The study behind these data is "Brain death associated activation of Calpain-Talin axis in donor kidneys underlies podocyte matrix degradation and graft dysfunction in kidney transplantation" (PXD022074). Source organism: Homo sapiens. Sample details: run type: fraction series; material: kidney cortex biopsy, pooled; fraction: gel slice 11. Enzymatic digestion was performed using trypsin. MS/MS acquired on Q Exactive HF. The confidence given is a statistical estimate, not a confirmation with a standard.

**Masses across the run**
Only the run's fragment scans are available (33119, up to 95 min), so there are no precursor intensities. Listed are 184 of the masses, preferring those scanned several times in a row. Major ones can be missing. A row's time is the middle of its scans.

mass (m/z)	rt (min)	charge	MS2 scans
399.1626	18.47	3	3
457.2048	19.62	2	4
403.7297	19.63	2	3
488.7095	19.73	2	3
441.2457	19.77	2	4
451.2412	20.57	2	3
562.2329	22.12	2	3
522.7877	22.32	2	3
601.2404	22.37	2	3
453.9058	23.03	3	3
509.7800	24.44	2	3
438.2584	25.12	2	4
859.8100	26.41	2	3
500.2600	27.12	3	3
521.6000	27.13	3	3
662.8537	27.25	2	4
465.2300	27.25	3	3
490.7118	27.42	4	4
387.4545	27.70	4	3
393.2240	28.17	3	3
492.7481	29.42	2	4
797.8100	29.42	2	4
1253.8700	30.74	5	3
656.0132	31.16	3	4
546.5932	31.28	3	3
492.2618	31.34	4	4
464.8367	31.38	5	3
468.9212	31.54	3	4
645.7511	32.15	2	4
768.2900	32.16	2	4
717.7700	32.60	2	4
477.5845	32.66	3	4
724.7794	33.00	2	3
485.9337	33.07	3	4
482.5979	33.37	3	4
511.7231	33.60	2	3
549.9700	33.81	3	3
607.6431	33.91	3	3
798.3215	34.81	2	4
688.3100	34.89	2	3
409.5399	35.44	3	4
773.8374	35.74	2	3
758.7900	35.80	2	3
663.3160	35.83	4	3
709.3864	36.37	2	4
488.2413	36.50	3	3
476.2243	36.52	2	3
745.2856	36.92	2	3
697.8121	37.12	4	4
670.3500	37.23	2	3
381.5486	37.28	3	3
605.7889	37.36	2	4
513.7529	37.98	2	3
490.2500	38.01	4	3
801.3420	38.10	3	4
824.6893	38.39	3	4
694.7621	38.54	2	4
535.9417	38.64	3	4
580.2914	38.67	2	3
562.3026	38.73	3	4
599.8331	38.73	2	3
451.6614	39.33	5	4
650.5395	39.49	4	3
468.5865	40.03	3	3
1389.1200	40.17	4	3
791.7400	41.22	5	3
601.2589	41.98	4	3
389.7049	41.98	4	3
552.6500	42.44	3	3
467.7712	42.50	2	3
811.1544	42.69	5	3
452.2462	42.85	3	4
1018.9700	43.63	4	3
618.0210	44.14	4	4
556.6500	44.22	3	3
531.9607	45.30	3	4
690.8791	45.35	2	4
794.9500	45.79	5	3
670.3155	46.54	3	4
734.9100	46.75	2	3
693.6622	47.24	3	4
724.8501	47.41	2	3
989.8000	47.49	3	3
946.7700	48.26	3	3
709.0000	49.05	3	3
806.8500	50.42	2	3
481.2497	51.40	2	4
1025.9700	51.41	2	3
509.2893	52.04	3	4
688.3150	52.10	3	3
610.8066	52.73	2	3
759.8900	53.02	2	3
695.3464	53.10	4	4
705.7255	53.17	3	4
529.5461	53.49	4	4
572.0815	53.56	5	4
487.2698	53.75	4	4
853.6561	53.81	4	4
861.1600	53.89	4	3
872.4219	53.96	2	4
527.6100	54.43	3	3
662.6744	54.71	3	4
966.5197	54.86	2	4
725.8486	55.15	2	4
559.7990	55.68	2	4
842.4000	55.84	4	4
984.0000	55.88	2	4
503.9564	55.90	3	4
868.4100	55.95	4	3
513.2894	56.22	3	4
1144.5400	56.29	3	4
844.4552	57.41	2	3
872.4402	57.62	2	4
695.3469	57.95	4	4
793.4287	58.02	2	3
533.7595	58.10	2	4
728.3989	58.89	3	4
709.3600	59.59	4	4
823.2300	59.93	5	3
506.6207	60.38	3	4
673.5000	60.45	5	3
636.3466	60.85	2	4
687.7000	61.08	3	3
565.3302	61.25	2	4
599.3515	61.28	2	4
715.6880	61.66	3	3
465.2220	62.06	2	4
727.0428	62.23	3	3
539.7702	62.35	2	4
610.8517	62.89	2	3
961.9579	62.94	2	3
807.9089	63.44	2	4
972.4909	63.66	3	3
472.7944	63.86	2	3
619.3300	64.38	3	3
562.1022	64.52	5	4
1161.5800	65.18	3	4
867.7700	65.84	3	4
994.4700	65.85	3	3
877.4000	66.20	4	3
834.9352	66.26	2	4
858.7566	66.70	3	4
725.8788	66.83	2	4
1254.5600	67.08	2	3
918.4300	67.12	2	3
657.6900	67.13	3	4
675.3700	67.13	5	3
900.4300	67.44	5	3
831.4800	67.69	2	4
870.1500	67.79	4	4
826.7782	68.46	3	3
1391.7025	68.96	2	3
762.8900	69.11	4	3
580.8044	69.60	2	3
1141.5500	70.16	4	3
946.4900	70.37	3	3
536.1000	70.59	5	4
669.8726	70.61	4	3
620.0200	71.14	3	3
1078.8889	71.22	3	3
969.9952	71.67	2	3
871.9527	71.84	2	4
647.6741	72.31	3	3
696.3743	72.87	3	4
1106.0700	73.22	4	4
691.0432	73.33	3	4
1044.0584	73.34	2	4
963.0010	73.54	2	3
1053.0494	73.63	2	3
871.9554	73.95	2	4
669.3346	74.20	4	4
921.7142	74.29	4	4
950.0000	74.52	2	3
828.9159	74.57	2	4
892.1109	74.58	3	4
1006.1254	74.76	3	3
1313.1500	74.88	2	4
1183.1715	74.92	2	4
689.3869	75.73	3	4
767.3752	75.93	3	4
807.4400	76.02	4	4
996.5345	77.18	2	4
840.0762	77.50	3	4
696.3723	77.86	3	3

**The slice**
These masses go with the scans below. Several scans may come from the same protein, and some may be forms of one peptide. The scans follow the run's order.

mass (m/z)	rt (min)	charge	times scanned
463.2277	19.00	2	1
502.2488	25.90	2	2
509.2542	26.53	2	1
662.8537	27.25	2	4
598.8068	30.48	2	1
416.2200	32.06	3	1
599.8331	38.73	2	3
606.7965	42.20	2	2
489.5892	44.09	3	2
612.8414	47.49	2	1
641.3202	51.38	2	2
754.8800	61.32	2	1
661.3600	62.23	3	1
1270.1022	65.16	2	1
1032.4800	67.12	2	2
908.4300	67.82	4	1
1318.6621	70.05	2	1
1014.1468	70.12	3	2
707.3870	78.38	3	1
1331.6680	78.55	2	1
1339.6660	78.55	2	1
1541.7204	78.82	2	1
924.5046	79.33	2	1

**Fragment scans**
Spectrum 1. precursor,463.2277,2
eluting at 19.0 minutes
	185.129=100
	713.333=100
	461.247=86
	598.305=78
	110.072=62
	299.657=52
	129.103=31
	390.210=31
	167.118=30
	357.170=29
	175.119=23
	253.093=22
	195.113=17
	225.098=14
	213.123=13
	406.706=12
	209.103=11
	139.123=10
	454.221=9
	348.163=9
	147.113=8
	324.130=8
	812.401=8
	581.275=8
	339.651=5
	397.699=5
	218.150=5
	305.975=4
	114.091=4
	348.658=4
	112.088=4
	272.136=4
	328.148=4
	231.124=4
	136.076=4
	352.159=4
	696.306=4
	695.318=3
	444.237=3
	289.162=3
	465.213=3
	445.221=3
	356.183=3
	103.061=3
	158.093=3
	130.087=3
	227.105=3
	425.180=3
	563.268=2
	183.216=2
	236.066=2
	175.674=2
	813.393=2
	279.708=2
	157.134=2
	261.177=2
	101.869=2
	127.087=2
Labelled peaks:
185.129 → a2
713.333 → y6
461.247 → y4
598.305 → y5
110.072 → immonium H
299.657 → y5^2
390.210 → y3
357.170 → y6^2
175.119 → y1
253.093 → int(DH)
195.113 → b2-H2O
225.098 → int(DH-CO)
213.123 → b2
406.706 → y7^2
209.103 → int(HA)
454.221 → prec-H2O^2
348.163 → y6-H2O^2
324.130 → int(DHA)
812.401 → y7
581.275 → y5-NH3
397.699 → y7-H2O^2
348.658 → y6-NH3^2
112.088 → immonium R-NH3
272.136 → y2-NH3
328.148 → b3
231.124 → y4^2
352.159 → int(VDH)
696.306 → y6-NH3
695.318 → y6-H2O
289.162 → y2
465.213 → b4
158.093 → y1-NH3
425.180 → int(DHAT)
Peptide: [Acetyl]-AVDHATNR (0.85); alternatively something unlisted (0.15)

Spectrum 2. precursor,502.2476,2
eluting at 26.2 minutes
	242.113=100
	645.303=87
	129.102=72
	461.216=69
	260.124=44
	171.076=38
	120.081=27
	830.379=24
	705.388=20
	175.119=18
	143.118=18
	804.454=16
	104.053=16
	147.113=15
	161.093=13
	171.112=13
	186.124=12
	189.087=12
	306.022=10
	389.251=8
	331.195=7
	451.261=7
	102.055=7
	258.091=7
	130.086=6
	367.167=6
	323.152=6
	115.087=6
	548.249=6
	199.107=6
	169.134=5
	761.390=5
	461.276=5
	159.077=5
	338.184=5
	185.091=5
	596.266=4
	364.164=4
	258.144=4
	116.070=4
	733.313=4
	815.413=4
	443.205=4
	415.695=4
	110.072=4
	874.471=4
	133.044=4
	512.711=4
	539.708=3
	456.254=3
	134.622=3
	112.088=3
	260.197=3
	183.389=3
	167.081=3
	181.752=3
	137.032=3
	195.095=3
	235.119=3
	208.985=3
Labelled peaks:
242.113 → b3-H2O
645.303 → y6
129.102 → y1-H2O
461.216 → y4
260.124 → b3
171.076 → b2-H2O
143.118 → int(AV-CO)
147.113 → y1
161.093 → a2
171.112 → int(AV)
186.124 → y2-H2O
189.087 → b2
258.091 → int(PC[Carbamidomethyl])
130.086 → y1-NH3
323.152 → y6^2
548.249 → y5
159.077 → int(SA)
185.091 → int(PS)
364.164 → y3
258.144 → int(SAV)
815.413 → y8
443.205 → y9-NH3^2
133.044 → immonium C(cam)
167.081 → int(PS-H2O)
Peptide: TSAVPSPC[Carbamidomethyl]GK (0.99)

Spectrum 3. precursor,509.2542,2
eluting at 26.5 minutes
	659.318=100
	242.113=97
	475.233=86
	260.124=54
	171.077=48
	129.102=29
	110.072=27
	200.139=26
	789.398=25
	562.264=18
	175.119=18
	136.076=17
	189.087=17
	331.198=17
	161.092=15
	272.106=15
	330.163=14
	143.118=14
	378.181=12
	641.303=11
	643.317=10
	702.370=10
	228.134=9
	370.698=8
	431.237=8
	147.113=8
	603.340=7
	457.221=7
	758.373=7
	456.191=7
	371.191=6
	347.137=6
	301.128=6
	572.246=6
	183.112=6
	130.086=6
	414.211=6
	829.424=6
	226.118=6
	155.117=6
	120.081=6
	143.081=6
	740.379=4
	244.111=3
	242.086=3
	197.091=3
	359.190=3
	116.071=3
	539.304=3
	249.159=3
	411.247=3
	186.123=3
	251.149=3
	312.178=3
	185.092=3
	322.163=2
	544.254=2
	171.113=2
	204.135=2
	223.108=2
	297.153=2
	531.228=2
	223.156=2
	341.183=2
Compared with scan 2, the neutral mass is about 14.01 Da heavier. The peaks in common include that scan's b2, b3 and y1. Shifted by that mass, divided by the ion's charge: that scan's y3 to 378.181, y4 to 475.233, y5 to 562.264, y6 to 659.318, y6^2 to 330.163.
Labelled peaks:
659.318 → y6
242.113 → b3-H2O
475.233 → y4
260.124 → b3
171.077 → b2-H2O
129.102 → y1-H2O
562.264 → y5
189.087 → b2
331.198 → a4
161.092 → a2
272.106 → int(PC[Propionamide])
330.163 → y6^2
143.118 → int(AV-CO)
378.181 → y3
641.303 → y6-H2O
147.113 → y1
457.221 → y4-H2O
456.191 → int(PSPC[Propionamide])
130.086 → y1-NH3
829.424 → y8
740.379 → y7-H2O
244.111 → int(PC[Propionamide]-CO)
359.190 → b4
186.123 → y2-H2O
185.092 → int(PS)
544.254 → y5-H2O
171.113 → int(AV)
204.135 → y2
341.183 → b4-H2O
Peptide: TSAVPSPC[Propionamide]GK (0.90)

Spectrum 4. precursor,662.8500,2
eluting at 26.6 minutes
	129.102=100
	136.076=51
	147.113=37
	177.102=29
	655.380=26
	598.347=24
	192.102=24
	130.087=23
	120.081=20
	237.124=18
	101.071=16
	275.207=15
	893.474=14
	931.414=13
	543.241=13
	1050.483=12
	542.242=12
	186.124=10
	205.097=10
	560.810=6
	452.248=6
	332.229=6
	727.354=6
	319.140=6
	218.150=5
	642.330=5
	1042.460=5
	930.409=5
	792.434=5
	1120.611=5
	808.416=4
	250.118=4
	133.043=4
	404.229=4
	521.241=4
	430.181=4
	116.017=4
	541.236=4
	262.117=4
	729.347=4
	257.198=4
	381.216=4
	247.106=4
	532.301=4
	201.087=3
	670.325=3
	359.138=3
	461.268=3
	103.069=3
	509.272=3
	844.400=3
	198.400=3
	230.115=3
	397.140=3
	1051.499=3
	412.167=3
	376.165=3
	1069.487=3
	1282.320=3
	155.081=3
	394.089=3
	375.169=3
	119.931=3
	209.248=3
Labelled peaks:
129.102 → y1-H2O
147.113 → y1
177.102 → a2
655.380 → y6
598.347 → y5
130.087 → y1-NH3
120.081 → immonium F
275.207 → y2
893.474 → y8
1050.483 → b11
205.097 → b2
560.810 → y11^2
452.248 → int(PPEK)
727.354 → b8
319.140 → b4
642.330 → a7
792.434 → y7
1120.611 → y11
262.117 → b3
257.198 → y2-H2O
532.301 → y10^2
670.325 → b7
Peptide: GFGGITHGPPEKK (0.90)

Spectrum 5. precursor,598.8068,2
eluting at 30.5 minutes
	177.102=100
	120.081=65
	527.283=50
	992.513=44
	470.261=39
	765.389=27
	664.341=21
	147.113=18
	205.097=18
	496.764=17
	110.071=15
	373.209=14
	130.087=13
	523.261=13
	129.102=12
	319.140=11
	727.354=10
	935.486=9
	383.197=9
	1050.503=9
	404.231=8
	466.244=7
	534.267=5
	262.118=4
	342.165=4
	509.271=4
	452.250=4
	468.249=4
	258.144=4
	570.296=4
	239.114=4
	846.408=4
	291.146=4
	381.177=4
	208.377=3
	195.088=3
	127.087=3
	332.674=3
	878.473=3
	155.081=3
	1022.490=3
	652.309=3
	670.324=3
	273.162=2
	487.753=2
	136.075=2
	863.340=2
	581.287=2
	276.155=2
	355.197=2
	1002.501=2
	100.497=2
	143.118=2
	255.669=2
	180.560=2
Relative to scan 4, this peptide measures about 128.09 Da lighter. Recurring here: that scan's b2, b3, b4, b7, b8, b11 and y1. Moved by the same mass, divided by the ion's charge: that scan's y5 to 470.261 (y4 here), y6 to 527.283 (y5 here), y7 to 664.341 (y6 here), y8 to 765.389 (y7 here), y10^2 to 468.249 (y9^2 here).
Labelled peaks:
177.102 → a2
120.081 → immonium F
527.283 → y5
992.513 → y10
470.261 → y4
765.389 → y7
664.341 → y6
147.113 → y1
205.097 → b2
496.764 → y10^2
110.071 → immonium H
373.209 → y3
130.087 → y1-NH3
129.102 → y1-H2O
319.140 → b4
727.354 → b8
935.486 → y9
383.197 → y7^2
1050.503 → b11
262.118 → b3
509.271 → y5-H2O
452.250 → y4-H2O
468.249 → y9^2
258.144 → y2-H2O
570.296 → y11^2
239.114 → int(TH)
291.146 → a4
381.177 → int(GPPE)
195.088 → int(HG)
127.087 → int(GP-CO)
332.674 → y6^2
878.473 → y8
155.081 → int(GP)
670.324 → b7
487.753 → y10-H2O^2
276.155 → y2
355.197 → y3-H2O
Peptide: GFGGITHGPPEK (0.99)

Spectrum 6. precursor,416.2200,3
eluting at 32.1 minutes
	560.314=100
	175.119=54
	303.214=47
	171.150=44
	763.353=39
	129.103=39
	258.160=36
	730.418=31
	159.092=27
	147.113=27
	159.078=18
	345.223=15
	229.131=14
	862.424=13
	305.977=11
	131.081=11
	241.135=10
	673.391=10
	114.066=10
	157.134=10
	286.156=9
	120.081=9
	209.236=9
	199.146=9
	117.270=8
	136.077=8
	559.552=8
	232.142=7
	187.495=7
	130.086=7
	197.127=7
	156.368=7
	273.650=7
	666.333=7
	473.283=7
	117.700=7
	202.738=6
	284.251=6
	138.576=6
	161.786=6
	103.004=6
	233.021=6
Labelled peaks: no ion series assigned
Peptide: no peptide assigned

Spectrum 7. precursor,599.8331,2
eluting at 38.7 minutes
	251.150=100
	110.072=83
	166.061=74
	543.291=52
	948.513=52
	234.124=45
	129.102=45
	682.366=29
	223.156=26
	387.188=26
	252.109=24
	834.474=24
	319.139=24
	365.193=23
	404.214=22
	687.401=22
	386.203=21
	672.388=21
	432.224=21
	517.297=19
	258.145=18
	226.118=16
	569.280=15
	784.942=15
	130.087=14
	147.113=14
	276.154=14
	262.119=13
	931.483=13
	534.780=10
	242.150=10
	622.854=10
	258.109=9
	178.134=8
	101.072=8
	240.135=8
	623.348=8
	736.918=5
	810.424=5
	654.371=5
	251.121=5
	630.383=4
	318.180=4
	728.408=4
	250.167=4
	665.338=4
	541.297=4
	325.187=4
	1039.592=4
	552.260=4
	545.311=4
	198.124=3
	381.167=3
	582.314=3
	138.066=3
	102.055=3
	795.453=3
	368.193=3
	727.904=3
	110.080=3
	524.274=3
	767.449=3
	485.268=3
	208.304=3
Labelled peaks:
251.150 → b2
110.072 → immonium H
543.291 → y9^2
948.513 → y8
234.124 → int(NF-CO)
129.102 → y1-H2O
682.366 → b6
223.156 → a2
387.188 → y3-NH3
252.109 → int(HN)
834.474 → y7
319.139 → int(NFG)
365.193 → b3
404.214 → y3
687.401 → y6
386.203 → y3-H2O
432.224 → int(NFGL)
517.297 → y4
258.145 → y2-H2O
569.280 → b5
130.087 → y1-NH3
147.113 → y1
276.154 → y2
262.119 → int(NF)
931.483 → y8-NH3
534.780 → y9-NH3^2
242.150 → int(IQ)
258.109 → int(QE)
101.072 → immonium Q
654.371 → a6
630.383 → y5
318.180 → int(FGL)
665.338 → b6-NH3
552.260 → b5-NH3
102.055 → immonium E
795.453 → b7
Peptide: IHNFGLIQEK (0.99)

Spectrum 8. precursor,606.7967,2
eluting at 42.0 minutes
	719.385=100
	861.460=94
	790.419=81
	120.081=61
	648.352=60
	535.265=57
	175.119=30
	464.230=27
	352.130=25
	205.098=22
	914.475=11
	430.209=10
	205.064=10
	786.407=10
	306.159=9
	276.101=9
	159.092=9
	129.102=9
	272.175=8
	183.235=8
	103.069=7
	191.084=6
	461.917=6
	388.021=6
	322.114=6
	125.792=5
Labelled peaks:
719.385 → y7
861.460 → y9
790.419 → y8
120.081 → immonium F
648.352 → y6
535.265 → y5
175.119 → y1
464.230 → y4
352.130 → b3
205.098 → b2
430.209 → b5-CH4SO
205.064 → int(GM[Oxidation])
306.159 → y2
276.101 → int(GM[Oxidation]A)
Peptide: FGM[Oxidation]AAALAGTMR (0.99)

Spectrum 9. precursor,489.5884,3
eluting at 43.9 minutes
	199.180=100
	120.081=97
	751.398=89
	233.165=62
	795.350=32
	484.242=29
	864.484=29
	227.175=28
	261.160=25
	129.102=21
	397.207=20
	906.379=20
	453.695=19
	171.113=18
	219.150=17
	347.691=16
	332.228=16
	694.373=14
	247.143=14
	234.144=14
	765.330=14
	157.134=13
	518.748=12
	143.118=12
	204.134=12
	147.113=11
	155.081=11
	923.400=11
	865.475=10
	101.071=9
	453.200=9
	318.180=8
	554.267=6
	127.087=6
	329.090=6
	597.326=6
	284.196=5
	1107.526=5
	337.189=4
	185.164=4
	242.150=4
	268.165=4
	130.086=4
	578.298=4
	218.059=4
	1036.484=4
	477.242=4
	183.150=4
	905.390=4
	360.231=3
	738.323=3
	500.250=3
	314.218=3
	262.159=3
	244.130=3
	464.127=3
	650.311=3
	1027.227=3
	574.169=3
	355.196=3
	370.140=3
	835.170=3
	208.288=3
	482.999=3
Labelled peaks:
120.081 → immonium F
233.165 → a2
795.350 → y7
261.160 → b2
129.102 → y1-H2O
906.379 → y8-NH3
453.695 → y8-NH3^2
332.228 → y3
518.748 → y9^2
204.134 → y2
147.113 → y1
923.400 → y8
101.071 → immonium Q
453.200 → y8-H2O^2
318.180 → int(FVA)
554.267 → y10^2
1107.526 → y10
130.086 → y1-NH3
578.298 → y5
1036.484 → y9
905.390 → y8-H2O
360.231 → b3
738.323 → y6
314.218 → y3-H2O
464.127 → int(GC[Carbamidomethyl]MD)
Peptide: LFVALQGC[Carbamidomethyl]MDKGK (0.99)
Likely also present: ILGPLSYSK (2+, m/z 489.29): b2 227.175, y2 234.144, b3 284.196, y3 397.207, y4 484.242, y5 597.326, y6 694.373, y7 751.398, y8 864.484

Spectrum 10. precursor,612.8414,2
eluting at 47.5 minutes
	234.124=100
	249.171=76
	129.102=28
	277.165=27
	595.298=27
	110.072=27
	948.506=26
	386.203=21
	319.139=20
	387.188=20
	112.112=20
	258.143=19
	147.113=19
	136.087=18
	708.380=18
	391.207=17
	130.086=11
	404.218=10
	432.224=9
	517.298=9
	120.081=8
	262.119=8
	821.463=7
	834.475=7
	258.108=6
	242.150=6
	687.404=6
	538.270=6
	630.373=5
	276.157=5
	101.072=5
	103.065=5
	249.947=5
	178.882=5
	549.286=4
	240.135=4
Relative to scan 7, this peptide measures about 26.02 Da heavier. The peaks in common include that scan's y1, y2, y3, y4, y5, y6, y7 and y8. Moved by the same mass: scan 7's b2 to 277.165, b3 to 391.207, b5 to 595.298, b6 to 708.380, b7 to 821.463.
Labelled peaks:
234.124 → int(NF-CO)
249.171 → a2
129.102 → y1-H2O
277.165 → b2
595.298 → b5
110.072 → immonium H
948.506 → y8
386.203 → y3-H2O
319.139 → int(NFG)
387.188 → y3-NH3
112.112 → a1
258.143 → y2-H2O
147.113 → y1
708.380 → b6
391.207 → b3
130.086 → y1-NH3
404.218 → y3
432.224 → int(NFGL)
517.298 → y4
120.081 → immonium F
262.119 → int(NF)
821.463 → b7
834.475 → y7
258.108 → int(QE)
242.150 → int(IQ)
687.404 → y6
538.270 → b4
630.373 → y5
276.157 → y2
101.072 → immonium Q
Peptide: [Delta:H(2)C(2)]-IHNFGLIQEK (0.90)

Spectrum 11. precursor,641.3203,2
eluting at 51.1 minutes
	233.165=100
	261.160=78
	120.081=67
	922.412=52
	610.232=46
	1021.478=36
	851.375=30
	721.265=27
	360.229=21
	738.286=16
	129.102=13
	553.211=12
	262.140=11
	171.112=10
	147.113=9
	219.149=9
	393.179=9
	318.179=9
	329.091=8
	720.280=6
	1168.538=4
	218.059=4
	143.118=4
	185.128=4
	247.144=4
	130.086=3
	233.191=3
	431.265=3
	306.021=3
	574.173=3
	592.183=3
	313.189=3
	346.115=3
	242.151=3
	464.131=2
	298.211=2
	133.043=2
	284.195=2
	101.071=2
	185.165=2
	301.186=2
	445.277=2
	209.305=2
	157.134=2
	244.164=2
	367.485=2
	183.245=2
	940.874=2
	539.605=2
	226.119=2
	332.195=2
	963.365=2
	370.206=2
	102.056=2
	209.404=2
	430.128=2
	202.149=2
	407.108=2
Relative to scan 9, this peptide measures about 185.12 Da lighter. Recurring here: scan 9's b2, b3 and y1. Moved by the same mass: that scan's y5 to 393.179 (y3 here), y6 to 553.211 (y4 here), y7 to 610.232 (y5 here), y8 to 738.286 (y6 here), y9 to 851.375 (y7 here).
Labelled peaks:
233.165 → a2
261.160 → b2
120.081 → immonium F
922.412 → y8
610.232 → y5
1021.478 → y9
851.375 → y7
721.265 → y6-NH3
360.229 → b3
738.286 → y6
129.102 → y1-H2O
553.211 → y4
262.140 → y2
171.112 → int(VA)
147.113 → y1
219.149 → int(FV-CO)
393.179 → y3
318.179 → int(FVA)
720.280 → y6-H2O
1168.538 → y10
218.059 → int(GC[Carbamidomethyl])
143.118 → int(VA-CO)
185.128 → int(AL)
247.144 → int(FV)
130.086 → y1-NH3
431.265 → b4
313.189 → int(ALQ)
346.115 → int(QGC[Carbamidomethyl])
242.151 → int(LQ)
133.043 → immonium C(cam)
284.195 → int(VAL)
101.071 → immonium Q
157.134 → int(AL-CO)
370.206 → int(ALQG)
407.108 → int(C[Carbamidomethyl]MD)
Peptide: LFVALQGC[Carbamidomethyl]MDK (0.99)

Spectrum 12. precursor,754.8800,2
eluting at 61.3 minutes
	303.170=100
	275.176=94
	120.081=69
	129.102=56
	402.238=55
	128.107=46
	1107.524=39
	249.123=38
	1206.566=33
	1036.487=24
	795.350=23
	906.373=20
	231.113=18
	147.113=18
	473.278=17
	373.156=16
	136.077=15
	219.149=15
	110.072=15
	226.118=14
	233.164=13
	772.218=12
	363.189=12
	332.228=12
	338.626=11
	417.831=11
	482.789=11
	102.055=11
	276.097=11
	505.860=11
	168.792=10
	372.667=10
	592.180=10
Compared with scan 9, the neutral mass is about 42.00 Da heavier. Shared peaks include that scan's y1, y3, y7, y9 and y10. Shifted by that mass: that scan's b2 to 303.170, b3 to 402.238.
Labelled peaks:
303.170 → b2
275.176 → a2
120.081 → immonium F
129.102 → y1-H2O
402.238 → b3
128.107 → a1
1107.524 → y10
1036.487 → y9
795.350 → y7
906.373 → y8-NH3
147.113 → y1
473.278 → b4
332.228 → y3
Peptide: [Acetyl]-LFVALQGC[Carbamidomethyl]MDKGK (0.85); alternatively something unlisted (0.15)

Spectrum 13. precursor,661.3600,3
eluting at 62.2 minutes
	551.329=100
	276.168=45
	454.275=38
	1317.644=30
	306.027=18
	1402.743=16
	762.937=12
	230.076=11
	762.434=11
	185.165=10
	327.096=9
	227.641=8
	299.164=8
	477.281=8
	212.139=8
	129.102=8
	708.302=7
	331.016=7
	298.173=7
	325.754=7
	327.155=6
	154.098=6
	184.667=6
Labelled peaks: no ion series assigned
Peptide: no peptide assigned

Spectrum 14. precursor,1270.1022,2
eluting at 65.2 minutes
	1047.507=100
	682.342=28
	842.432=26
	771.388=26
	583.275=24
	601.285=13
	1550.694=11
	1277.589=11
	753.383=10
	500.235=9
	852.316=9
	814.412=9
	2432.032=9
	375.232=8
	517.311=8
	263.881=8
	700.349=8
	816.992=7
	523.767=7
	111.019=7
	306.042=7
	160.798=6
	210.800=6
Labelled peaks:
1047.507 → y11
682.342 → b7-H2O
842.432 → b9
771.388 → b8
583.275 → b6-H2O
601.285 → b6
1550.694 → y15
1277.589 → y13
753.383 → b8-H2O
500.235 → b5
375.232 → y3
517.311 → y5
700.349 → b7
Peptide: [Acetyl]-LASGETVAAFC[Carbamidomethyl]LTEPSSGSDAASIR (0.40); alternatively something unlisted (0.60)

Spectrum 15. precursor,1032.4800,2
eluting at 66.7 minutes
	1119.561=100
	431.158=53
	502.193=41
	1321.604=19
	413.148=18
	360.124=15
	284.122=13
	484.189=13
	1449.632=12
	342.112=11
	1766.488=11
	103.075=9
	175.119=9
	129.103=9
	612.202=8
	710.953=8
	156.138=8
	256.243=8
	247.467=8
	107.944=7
Labelled peaks:
1119.561 → y8
431.158 → b4
502.193 → b5
1321.604 → y10
413.148 → b4-H2O
360.124 → b3
484.189 → b5-H2O
342.112 → b3-H2O
175.119 → y1
Peptide: [Acetyl]-EGMAALQSDPWQQELYR (0.35); alternatively something unlisted (0.65)

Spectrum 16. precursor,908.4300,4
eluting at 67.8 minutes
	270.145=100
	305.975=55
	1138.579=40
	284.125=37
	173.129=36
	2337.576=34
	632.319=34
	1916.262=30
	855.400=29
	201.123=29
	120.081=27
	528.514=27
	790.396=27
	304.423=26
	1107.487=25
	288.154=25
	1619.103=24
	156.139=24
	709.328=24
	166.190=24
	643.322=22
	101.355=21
Labelled peaks: no ion series assigned
Peptide: none found

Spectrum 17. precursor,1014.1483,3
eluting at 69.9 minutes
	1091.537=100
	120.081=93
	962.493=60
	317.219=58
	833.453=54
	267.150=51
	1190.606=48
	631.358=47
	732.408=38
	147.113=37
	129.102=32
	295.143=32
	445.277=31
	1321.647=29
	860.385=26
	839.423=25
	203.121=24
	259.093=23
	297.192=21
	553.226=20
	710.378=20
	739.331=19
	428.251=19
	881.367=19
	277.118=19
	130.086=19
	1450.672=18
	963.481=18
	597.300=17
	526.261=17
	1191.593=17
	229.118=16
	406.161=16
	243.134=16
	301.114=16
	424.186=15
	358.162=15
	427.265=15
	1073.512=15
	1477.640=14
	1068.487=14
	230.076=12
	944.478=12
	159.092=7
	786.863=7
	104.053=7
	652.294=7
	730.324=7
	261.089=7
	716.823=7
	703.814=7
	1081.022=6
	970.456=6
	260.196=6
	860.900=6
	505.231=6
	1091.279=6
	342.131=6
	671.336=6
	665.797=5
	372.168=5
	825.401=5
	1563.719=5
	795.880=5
Labelled peaks:
1091.537 → y9
120.081 → immonium F
962.493 → y8
317.219 → y3
833.453 → y7
267.150 → a2
1190.606 → y10
631.358 → y5
732.408 → y6
147.113 → y1
129.102 → y1-H2O
295.143 → b2
445.277 → y4
1321.647 → y11
860.385 → b15^2
259.093 → int(EE)
297.192 → int(PAK)
553.226 → b4
739.331 → b13^2
428.251 → y4-NH3
881.367 → b7
277.118 → int(FE)
130.086 → y1-NH3
1450.672 → y12
597.300 → int(PAKNDA)
526.261 → int(PAKND)
229.118 → int(EV)
406.161 → int(FEE)
243.134 → int(LE)
301.114 → int(NDA)
424.186 → b3
358.162 → int(EEV)
427.265 → y4-H2O
1073.512 → y9-H2O
1477.640 → b13
230.076 → int(ND)
944.478 → y8-H2O
159.092 → immonium W
786.863 → b14-H2O^2
104.053 → immonium M
652.294 → b5
730.324 → b13-H2O^2
261.089 → int(EM)
703.814 → b12^2
260.196 → y2
505.231 → int(FEEV)
372.168 → int(WQG)
795.880 → b14^2
Peptide: FFEEVNDPAKNDALEMVEETTWQGLK (0.99)

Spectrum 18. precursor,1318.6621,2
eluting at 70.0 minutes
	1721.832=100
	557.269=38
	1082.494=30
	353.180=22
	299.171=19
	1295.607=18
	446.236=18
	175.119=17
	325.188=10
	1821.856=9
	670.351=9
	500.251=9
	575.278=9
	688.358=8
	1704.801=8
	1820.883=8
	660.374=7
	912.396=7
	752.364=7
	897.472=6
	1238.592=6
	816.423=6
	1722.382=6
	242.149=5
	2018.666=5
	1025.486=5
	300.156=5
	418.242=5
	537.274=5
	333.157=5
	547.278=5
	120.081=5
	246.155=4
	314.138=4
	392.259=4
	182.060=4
Labelled peaks:
1721.832 → y16
557.269 → b6-H2O
1082.494 → y9
353.180 → b4-H2O
299.171 → int(GLQ)
1295.607 → y12
446.236 → int(FGLQ)
175.119 → y1
325.188 → int(QVP)
670.351 → b7-H2O
500.251 → b5-H2O
575.278 → b6
688.358 → b7
1704.801 → y16-NH3
1820.883 → y17
912.396 → y7
752.364 → y6
897.472 → b9-H2O
1238.592 → y11
816.423 → b8
242.149 → int(LQ)
1025.486 → y8
300.156 → b3
537.274 → y4
120.081 → immonium F
246.155 → y2
Peptide: ELGAFGLQVPSELGGVGLC[Carbamidomethyl]NTQYAR (0.99)

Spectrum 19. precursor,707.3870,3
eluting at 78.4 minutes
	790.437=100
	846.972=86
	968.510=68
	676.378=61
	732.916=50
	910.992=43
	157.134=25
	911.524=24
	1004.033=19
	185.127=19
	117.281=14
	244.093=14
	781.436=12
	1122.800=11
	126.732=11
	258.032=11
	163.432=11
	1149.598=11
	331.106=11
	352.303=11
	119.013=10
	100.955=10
Labelled peaks:
790.437 → y14^2
846.972 → y15^2
968.510 → y18^2
676.378 → y12^2
732.916 → y13^2
910.992 → y17^2
157.134 → a2
1004.033 → y19^2
185.127 → b2
244.093 → int(ADG)
781.436 → y14-H2O^2
Peptide: LADGAIDLYAMVVVLSRASR (0.90)

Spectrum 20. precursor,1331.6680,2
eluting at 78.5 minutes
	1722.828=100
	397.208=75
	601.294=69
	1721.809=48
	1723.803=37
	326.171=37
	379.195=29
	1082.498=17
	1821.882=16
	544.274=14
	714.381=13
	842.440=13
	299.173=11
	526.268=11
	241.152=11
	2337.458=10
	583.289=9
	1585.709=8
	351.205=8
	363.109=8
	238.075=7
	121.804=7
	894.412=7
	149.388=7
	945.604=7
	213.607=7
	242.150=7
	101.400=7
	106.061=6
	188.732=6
Labelled peaks:
397.208 → b4
601.294 → b6
1721.809 → y16
326.171 → b3
379.195 → b4-H2O
1082.498 → y9
544.274 → b5
714.381 → b7
842.440 → b8
299.173 → int(GLQ)
526.268 → b5-H2O
241.152 → a2
583.289 → b6-H2O
242.150 → int(LQ)
Peptide: [Delta:H(2)C(2)]-ELGAFGLQVPSELGGVGLC[Carbamidomethyl]NTQYAR (0.40); alternatively something unlisted (0.60)

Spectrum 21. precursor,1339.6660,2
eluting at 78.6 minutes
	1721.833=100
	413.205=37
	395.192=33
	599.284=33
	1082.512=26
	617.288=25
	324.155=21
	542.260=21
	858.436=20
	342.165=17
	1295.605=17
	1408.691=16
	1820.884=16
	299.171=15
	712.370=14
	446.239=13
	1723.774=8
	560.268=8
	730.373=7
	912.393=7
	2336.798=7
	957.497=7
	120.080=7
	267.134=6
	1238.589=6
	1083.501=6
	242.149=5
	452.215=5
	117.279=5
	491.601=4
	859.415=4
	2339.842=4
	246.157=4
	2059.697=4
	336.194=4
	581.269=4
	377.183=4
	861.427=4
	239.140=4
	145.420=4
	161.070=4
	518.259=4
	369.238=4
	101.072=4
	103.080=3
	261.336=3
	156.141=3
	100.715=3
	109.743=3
Relative to scan 18, this peptide measures about 42.01 Da heavier. Shared peaks include that scan's y2, y7, y9, y11, y12, y16 and y17. Shifted by that mass: that scan's b3 to 342.165, b6 to 617.288, b7 to 730.373, b8 to 858.436.
Labelled peaks:
1721.833 → y16
413.205 → b4
395.192 → b4-H2O
599.284 → b6-H2O
1082.512 → y9
617.288 → b6
324.155 → b3-H2O
542.260 → b5-H2O
858.436 → b8
342.165 → b3
1295.605 → y12
1408.691 → y13
1820.884 → y17
299.171 → int(GLQ)
712.370 → b7-H2O
446.239 → int(FGLQ)
560.268 → b5
730.373 → b7
912.393 → y7
957.497 → b9
120.080 → immonium F
267.134 → b2-H2O
1238.589 → y11
242.149 → int(LQ)
246.157 → y2
861.427 → y16^2
101.072 → immonium Q
Peptide: [Acetyl]-ELGAFGLQVPSELGGVGLC[Carbamidomethyl]NTQYAR (0.85); alternatively something unlisted (0.15)

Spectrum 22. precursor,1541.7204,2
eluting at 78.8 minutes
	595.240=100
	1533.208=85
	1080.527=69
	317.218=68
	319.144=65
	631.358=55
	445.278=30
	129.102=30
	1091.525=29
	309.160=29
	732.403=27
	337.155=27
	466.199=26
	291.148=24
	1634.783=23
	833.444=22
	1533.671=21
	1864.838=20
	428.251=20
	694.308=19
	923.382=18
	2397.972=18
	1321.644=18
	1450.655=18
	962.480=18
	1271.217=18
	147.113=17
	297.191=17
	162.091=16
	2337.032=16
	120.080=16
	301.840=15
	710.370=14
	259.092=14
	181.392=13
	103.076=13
Compared with scan 17, this peptide measures about 42.00 Da heavier. Shared peaks include that scan's y3, y4, y5, y6, y7, y8, y9 and y11. Moved by the same mass: scan 17's b2 to 337.155, b3 to 466.199, b4 to 595.240, b5 to 694.308, b7 to 923.382.
Labelled peaks:
595.240 → b4
1533.208 → prec-NH3^2
1080.527 → y19^2
317.218 → y3
319.144 → b2-H2O
631.358 → y5
445.278 → y4
129.102 → y1-H2O
1091.525 → y9
309.160 → a2
732.403 → y6
337.155 → b2
466.199 → b3
1634.783 → y14
833.444 → y7
428.251 → y4-NH3
694.308 → b5
923.382 → b7
1321.644 → y11
962.480 → y8
147.113 → y1
297.191 → int(PAK)
162.091 → a1
120.080 → immonium F
259.092 → int(EE)
Peptide: [Acetyl]-FFEEVNDPAKNDALEMVEETTWQGLK (0.90)

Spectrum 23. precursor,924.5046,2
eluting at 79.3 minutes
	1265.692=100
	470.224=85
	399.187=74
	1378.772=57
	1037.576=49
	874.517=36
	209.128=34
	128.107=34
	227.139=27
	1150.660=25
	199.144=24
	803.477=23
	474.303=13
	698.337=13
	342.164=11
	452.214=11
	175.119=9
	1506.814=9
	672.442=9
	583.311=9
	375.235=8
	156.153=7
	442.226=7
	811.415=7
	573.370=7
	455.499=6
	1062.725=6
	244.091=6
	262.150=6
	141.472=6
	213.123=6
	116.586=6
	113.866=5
Labelled peaks:
1265.692 → y11
470.224 → b5
399.187 → b4
1378.772 → y12
1037.576 → y9
874.517 → y8
209.128 → b2-H2O
128.107 → a1
227.139 → b2
1150.660 → y10
199.144 → a2
803.477 → y7
474.303 → y4
698.337 → b7
342.164 → b3
452.214 → b5-H2O
175.119 → y1
1506.814 → y14
672.442 → y6
583.311 → b6
375.235 → y3
442.226 → a5
811.415 → b8
573.370 → y5
244.091 → int(ADG)
262.150 → y2
Peptide: [Acetyl]-LADGAIDLYAMVVVLSR (0.90)

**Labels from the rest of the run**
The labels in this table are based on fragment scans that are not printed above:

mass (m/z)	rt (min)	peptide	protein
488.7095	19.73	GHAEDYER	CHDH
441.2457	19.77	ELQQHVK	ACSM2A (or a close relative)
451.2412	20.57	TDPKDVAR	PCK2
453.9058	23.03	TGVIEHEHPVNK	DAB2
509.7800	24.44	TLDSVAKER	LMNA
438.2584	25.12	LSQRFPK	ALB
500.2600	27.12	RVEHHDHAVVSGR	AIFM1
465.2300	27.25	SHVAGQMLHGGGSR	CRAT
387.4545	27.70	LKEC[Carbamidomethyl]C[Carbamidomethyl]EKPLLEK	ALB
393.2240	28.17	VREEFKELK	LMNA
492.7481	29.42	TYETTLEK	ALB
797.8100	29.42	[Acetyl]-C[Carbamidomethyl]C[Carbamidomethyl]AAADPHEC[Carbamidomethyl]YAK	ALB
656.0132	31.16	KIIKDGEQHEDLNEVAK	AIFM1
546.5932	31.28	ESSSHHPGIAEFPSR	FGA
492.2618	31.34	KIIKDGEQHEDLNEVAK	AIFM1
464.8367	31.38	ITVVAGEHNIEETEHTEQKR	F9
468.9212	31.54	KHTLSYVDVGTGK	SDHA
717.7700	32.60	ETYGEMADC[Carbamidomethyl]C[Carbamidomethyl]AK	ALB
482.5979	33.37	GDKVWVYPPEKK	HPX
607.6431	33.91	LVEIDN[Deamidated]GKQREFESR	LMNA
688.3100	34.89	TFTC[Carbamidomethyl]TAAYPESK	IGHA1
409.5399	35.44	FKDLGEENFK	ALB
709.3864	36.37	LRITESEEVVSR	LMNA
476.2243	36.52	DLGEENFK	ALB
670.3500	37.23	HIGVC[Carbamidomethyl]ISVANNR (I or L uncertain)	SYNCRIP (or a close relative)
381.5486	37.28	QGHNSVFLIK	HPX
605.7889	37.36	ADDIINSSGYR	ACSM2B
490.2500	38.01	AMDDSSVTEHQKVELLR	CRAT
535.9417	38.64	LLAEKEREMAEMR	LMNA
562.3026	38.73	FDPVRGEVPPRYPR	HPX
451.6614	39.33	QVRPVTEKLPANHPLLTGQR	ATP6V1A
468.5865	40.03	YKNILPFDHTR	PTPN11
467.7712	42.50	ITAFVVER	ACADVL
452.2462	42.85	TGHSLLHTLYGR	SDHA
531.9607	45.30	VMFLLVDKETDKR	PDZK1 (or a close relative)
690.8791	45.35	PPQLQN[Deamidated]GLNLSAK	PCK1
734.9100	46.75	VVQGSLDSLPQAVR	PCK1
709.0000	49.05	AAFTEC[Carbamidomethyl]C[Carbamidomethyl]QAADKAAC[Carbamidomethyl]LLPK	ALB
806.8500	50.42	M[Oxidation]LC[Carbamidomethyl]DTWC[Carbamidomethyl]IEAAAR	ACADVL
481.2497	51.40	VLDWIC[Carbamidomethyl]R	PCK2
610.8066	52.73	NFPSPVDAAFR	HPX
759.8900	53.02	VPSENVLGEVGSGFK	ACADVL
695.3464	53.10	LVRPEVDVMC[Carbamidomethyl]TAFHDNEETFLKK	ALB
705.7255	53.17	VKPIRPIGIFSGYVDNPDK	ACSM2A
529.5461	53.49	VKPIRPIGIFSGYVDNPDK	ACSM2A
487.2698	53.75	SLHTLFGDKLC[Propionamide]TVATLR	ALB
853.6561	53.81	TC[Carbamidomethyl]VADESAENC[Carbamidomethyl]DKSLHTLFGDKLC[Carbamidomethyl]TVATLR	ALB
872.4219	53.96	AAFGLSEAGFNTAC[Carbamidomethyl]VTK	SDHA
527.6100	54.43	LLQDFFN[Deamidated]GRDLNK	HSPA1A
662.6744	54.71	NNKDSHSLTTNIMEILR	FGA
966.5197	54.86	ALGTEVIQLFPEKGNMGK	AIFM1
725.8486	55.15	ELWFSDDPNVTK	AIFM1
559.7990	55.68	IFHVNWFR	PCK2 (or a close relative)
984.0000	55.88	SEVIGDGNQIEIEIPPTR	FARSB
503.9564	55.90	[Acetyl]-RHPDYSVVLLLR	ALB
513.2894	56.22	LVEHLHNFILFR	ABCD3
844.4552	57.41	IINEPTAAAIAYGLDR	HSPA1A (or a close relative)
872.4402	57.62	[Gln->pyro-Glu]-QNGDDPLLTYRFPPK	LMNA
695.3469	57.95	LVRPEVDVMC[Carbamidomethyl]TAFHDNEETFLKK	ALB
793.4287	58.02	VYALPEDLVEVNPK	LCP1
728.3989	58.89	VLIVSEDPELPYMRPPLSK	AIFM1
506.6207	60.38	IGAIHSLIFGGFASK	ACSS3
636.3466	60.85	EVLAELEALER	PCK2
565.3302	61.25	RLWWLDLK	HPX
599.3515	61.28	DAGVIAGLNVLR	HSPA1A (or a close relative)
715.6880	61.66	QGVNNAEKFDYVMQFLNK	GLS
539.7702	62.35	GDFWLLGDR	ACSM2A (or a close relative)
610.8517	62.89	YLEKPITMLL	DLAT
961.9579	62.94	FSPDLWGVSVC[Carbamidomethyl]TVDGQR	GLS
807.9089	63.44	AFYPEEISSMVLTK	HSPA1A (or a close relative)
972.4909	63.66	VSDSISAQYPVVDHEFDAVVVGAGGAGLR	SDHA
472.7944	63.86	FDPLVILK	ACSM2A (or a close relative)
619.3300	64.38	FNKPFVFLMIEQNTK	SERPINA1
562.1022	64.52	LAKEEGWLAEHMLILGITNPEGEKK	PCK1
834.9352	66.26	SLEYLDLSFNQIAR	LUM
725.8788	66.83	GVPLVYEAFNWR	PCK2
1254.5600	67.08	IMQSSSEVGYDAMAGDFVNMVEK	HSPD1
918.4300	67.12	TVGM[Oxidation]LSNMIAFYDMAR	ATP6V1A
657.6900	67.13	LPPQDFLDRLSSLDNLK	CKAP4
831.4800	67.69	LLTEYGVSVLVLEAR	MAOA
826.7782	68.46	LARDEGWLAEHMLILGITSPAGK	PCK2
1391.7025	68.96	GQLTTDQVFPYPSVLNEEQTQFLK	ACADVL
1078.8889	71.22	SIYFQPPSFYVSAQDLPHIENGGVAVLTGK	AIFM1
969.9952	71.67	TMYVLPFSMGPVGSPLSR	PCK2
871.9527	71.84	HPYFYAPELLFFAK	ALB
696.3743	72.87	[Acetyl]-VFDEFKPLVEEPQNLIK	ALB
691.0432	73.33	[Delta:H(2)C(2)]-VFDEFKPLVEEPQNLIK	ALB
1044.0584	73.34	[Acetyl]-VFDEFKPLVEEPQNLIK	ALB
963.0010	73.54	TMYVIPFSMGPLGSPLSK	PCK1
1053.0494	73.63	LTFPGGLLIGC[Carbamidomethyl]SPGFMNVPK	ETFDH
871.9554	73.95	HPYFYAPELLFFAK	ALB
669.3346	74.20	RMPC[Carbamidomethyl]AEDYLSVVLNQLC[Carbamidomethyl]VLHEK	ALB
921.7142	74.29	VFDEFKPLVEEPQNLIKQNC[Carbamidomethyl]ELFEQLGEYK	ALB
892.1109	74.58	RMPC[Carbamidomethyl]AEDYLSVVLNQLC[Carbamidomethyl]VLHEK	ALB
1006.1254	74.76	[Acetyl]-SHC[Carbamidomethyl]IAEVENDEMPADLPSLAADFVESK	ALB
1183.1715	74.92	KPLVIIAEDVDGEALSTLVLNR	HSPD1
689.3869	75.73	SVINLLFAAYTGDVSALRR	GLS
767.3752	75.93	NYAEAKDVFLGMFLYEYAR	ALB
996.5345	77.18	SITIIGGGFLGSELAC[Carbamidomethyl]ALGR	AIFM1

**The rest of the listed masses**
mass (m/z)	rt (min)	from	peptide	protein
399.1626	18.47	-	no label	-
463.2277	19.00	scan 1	[Acetyl]-AVDHATNR	ACADVL
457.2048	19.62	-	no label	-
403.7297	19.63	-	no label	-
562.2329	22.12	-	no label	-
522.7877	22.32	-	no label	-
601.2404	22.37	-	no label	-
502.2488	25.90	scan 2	TSAVPSPC[Carbamidomethyl]GK	ACADVL
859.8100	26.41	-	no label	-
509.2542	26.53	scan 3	TSAVPSPC[Propionamide]GK	ACADVL
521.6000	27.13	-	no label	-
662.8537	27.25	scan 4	GFGGITHGPPEKK	ACADVL
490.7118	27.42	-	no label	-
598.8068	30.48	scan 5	GFGGITHGPPEK	ACADVL
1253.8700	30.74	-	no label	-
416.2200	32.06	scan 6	no label	-
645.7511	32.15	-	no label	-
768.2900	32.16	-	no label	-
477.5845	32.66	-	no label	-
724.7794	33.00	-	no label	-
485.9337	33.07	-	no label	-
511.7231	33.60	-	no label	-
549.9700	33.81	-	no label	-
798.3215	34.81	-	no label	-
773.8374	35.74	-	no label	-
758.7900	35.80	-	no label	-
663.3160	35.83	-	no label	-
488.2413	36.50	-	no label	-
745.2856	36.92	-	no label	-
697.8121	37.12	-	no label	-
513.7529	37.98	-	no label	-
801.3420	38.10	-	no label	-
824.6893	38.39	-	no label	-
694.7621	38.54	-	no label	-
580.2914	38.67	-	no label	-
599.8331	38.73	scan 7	IHNFGLIQEK	ACADVL
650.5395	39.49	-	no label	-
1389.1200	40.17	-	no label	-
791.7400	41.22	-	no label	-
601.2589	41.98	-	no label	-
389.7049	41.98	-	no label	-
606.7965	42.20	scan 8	FGM[Oxidation]AAALAGTMR	ACADVL
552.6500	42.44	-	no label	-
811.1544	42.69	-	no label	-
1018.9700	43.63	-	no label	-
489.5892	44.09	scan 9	LFVALQGC[Carbamidomethyl]MDKGK	ACADVL
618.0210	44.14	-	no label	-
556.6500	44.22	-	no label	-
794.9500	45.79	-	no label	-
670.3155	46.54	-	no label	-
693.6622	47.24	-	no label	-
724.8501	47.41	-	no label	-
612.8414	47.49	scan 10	[Delta:H(2)C(2)]-IHNFGLIQEK	ACADVL
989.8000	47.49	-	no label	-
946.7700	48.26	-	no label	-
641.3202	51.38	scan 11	LFVALQGC[Carbamidomethyl]MDK	ACADVL
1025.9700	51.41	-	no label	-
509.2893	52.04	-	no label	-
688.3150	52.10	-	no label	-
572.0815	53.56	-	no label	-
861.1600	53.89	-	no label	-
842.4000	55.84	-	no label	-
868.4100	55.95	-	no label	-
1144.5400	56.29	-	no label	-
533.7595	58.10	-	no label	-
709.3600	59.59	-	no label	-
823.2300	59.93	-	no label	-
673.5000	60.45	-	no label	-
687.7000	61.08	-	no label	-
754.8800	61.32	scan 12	[Acetyl]-LFVALQGC[Carbamidomethyl]MDKGK	ACADVL
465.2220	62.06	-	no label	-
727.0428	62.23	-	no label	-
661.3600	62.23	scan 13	no label	-
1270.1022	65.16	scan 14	[Acetyl]-LASGETVAAFC[Carbamidomethyl]LTEPSSGSDAASIR (only a guess)	ACADVL, if the peptide is right
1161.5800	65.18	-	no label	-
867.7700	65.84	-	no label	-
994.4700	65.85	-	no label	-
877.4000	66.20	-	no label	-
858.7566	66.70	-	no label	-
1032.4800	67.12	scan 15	[Acetyl]-EGMAALQSDPWQQELYR (only a guess)	ACADVL, if the peptide is right
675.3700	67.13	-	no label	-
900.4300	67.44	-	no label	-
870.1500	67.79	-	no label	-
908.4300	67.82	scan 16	no label	-
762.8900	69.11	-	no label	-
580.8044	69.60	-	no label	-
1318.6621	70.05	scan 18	ELGAFGLQVPSELGGVGLC[Carbamidomethyl]NTQYAR	ACADVL
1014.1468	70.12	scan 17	FFEEVNDPAKNDALEMVEETTWQGLK	ACADVL
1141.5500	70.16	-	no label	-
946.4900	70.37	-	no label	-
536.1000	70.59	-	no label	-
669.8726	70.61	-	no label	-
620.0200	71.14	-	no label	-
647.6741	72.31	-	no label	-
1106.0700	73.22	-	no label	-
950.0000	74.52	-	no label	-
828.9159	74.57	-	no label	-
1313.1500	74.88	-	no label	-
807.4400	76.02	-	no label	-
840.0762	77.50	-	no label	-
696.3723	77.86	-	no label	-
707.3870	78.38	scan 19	LADGAIDLYAMVVVLSRASR	ACADVL
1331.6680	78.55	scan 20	[Delta:H(2)C(2)]-ELGAFGLQVPSELGGVGLC[Carbamidomethyl]NTQYAR (only a guess)	ACADVL, if the peptide is right
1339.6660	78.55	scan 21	[Acetyl]-ELGAFGLQVPSELGGVGLC[Carbamidomethyl]NTQYAR	ACADVL
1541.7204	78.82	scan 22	[Acetyl]-FFEEVNDPAKNDALEMVEETTWQGLK	ACADVL
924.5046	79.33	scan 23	[Acetyl]-LADGAIDLYAMVVVLSR	ACADVL

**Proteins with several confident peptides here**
- Scans 1, 2, 3, 4, 5, 7, 8, 9, 10, 11, 12, 17, 18, 19, 21, 22 and 23: 12 peptides of Very long-chain specific acyl-CoA dehydrogenase, mitochondrial (ACADVL, P49748). These scans cover residues 112-162, 230-239, 287-299, 342-353, 359-366, 373-382, 470-482 and 568-587 of its 655 residues. Scans 14, 15 and 20 may belong here too.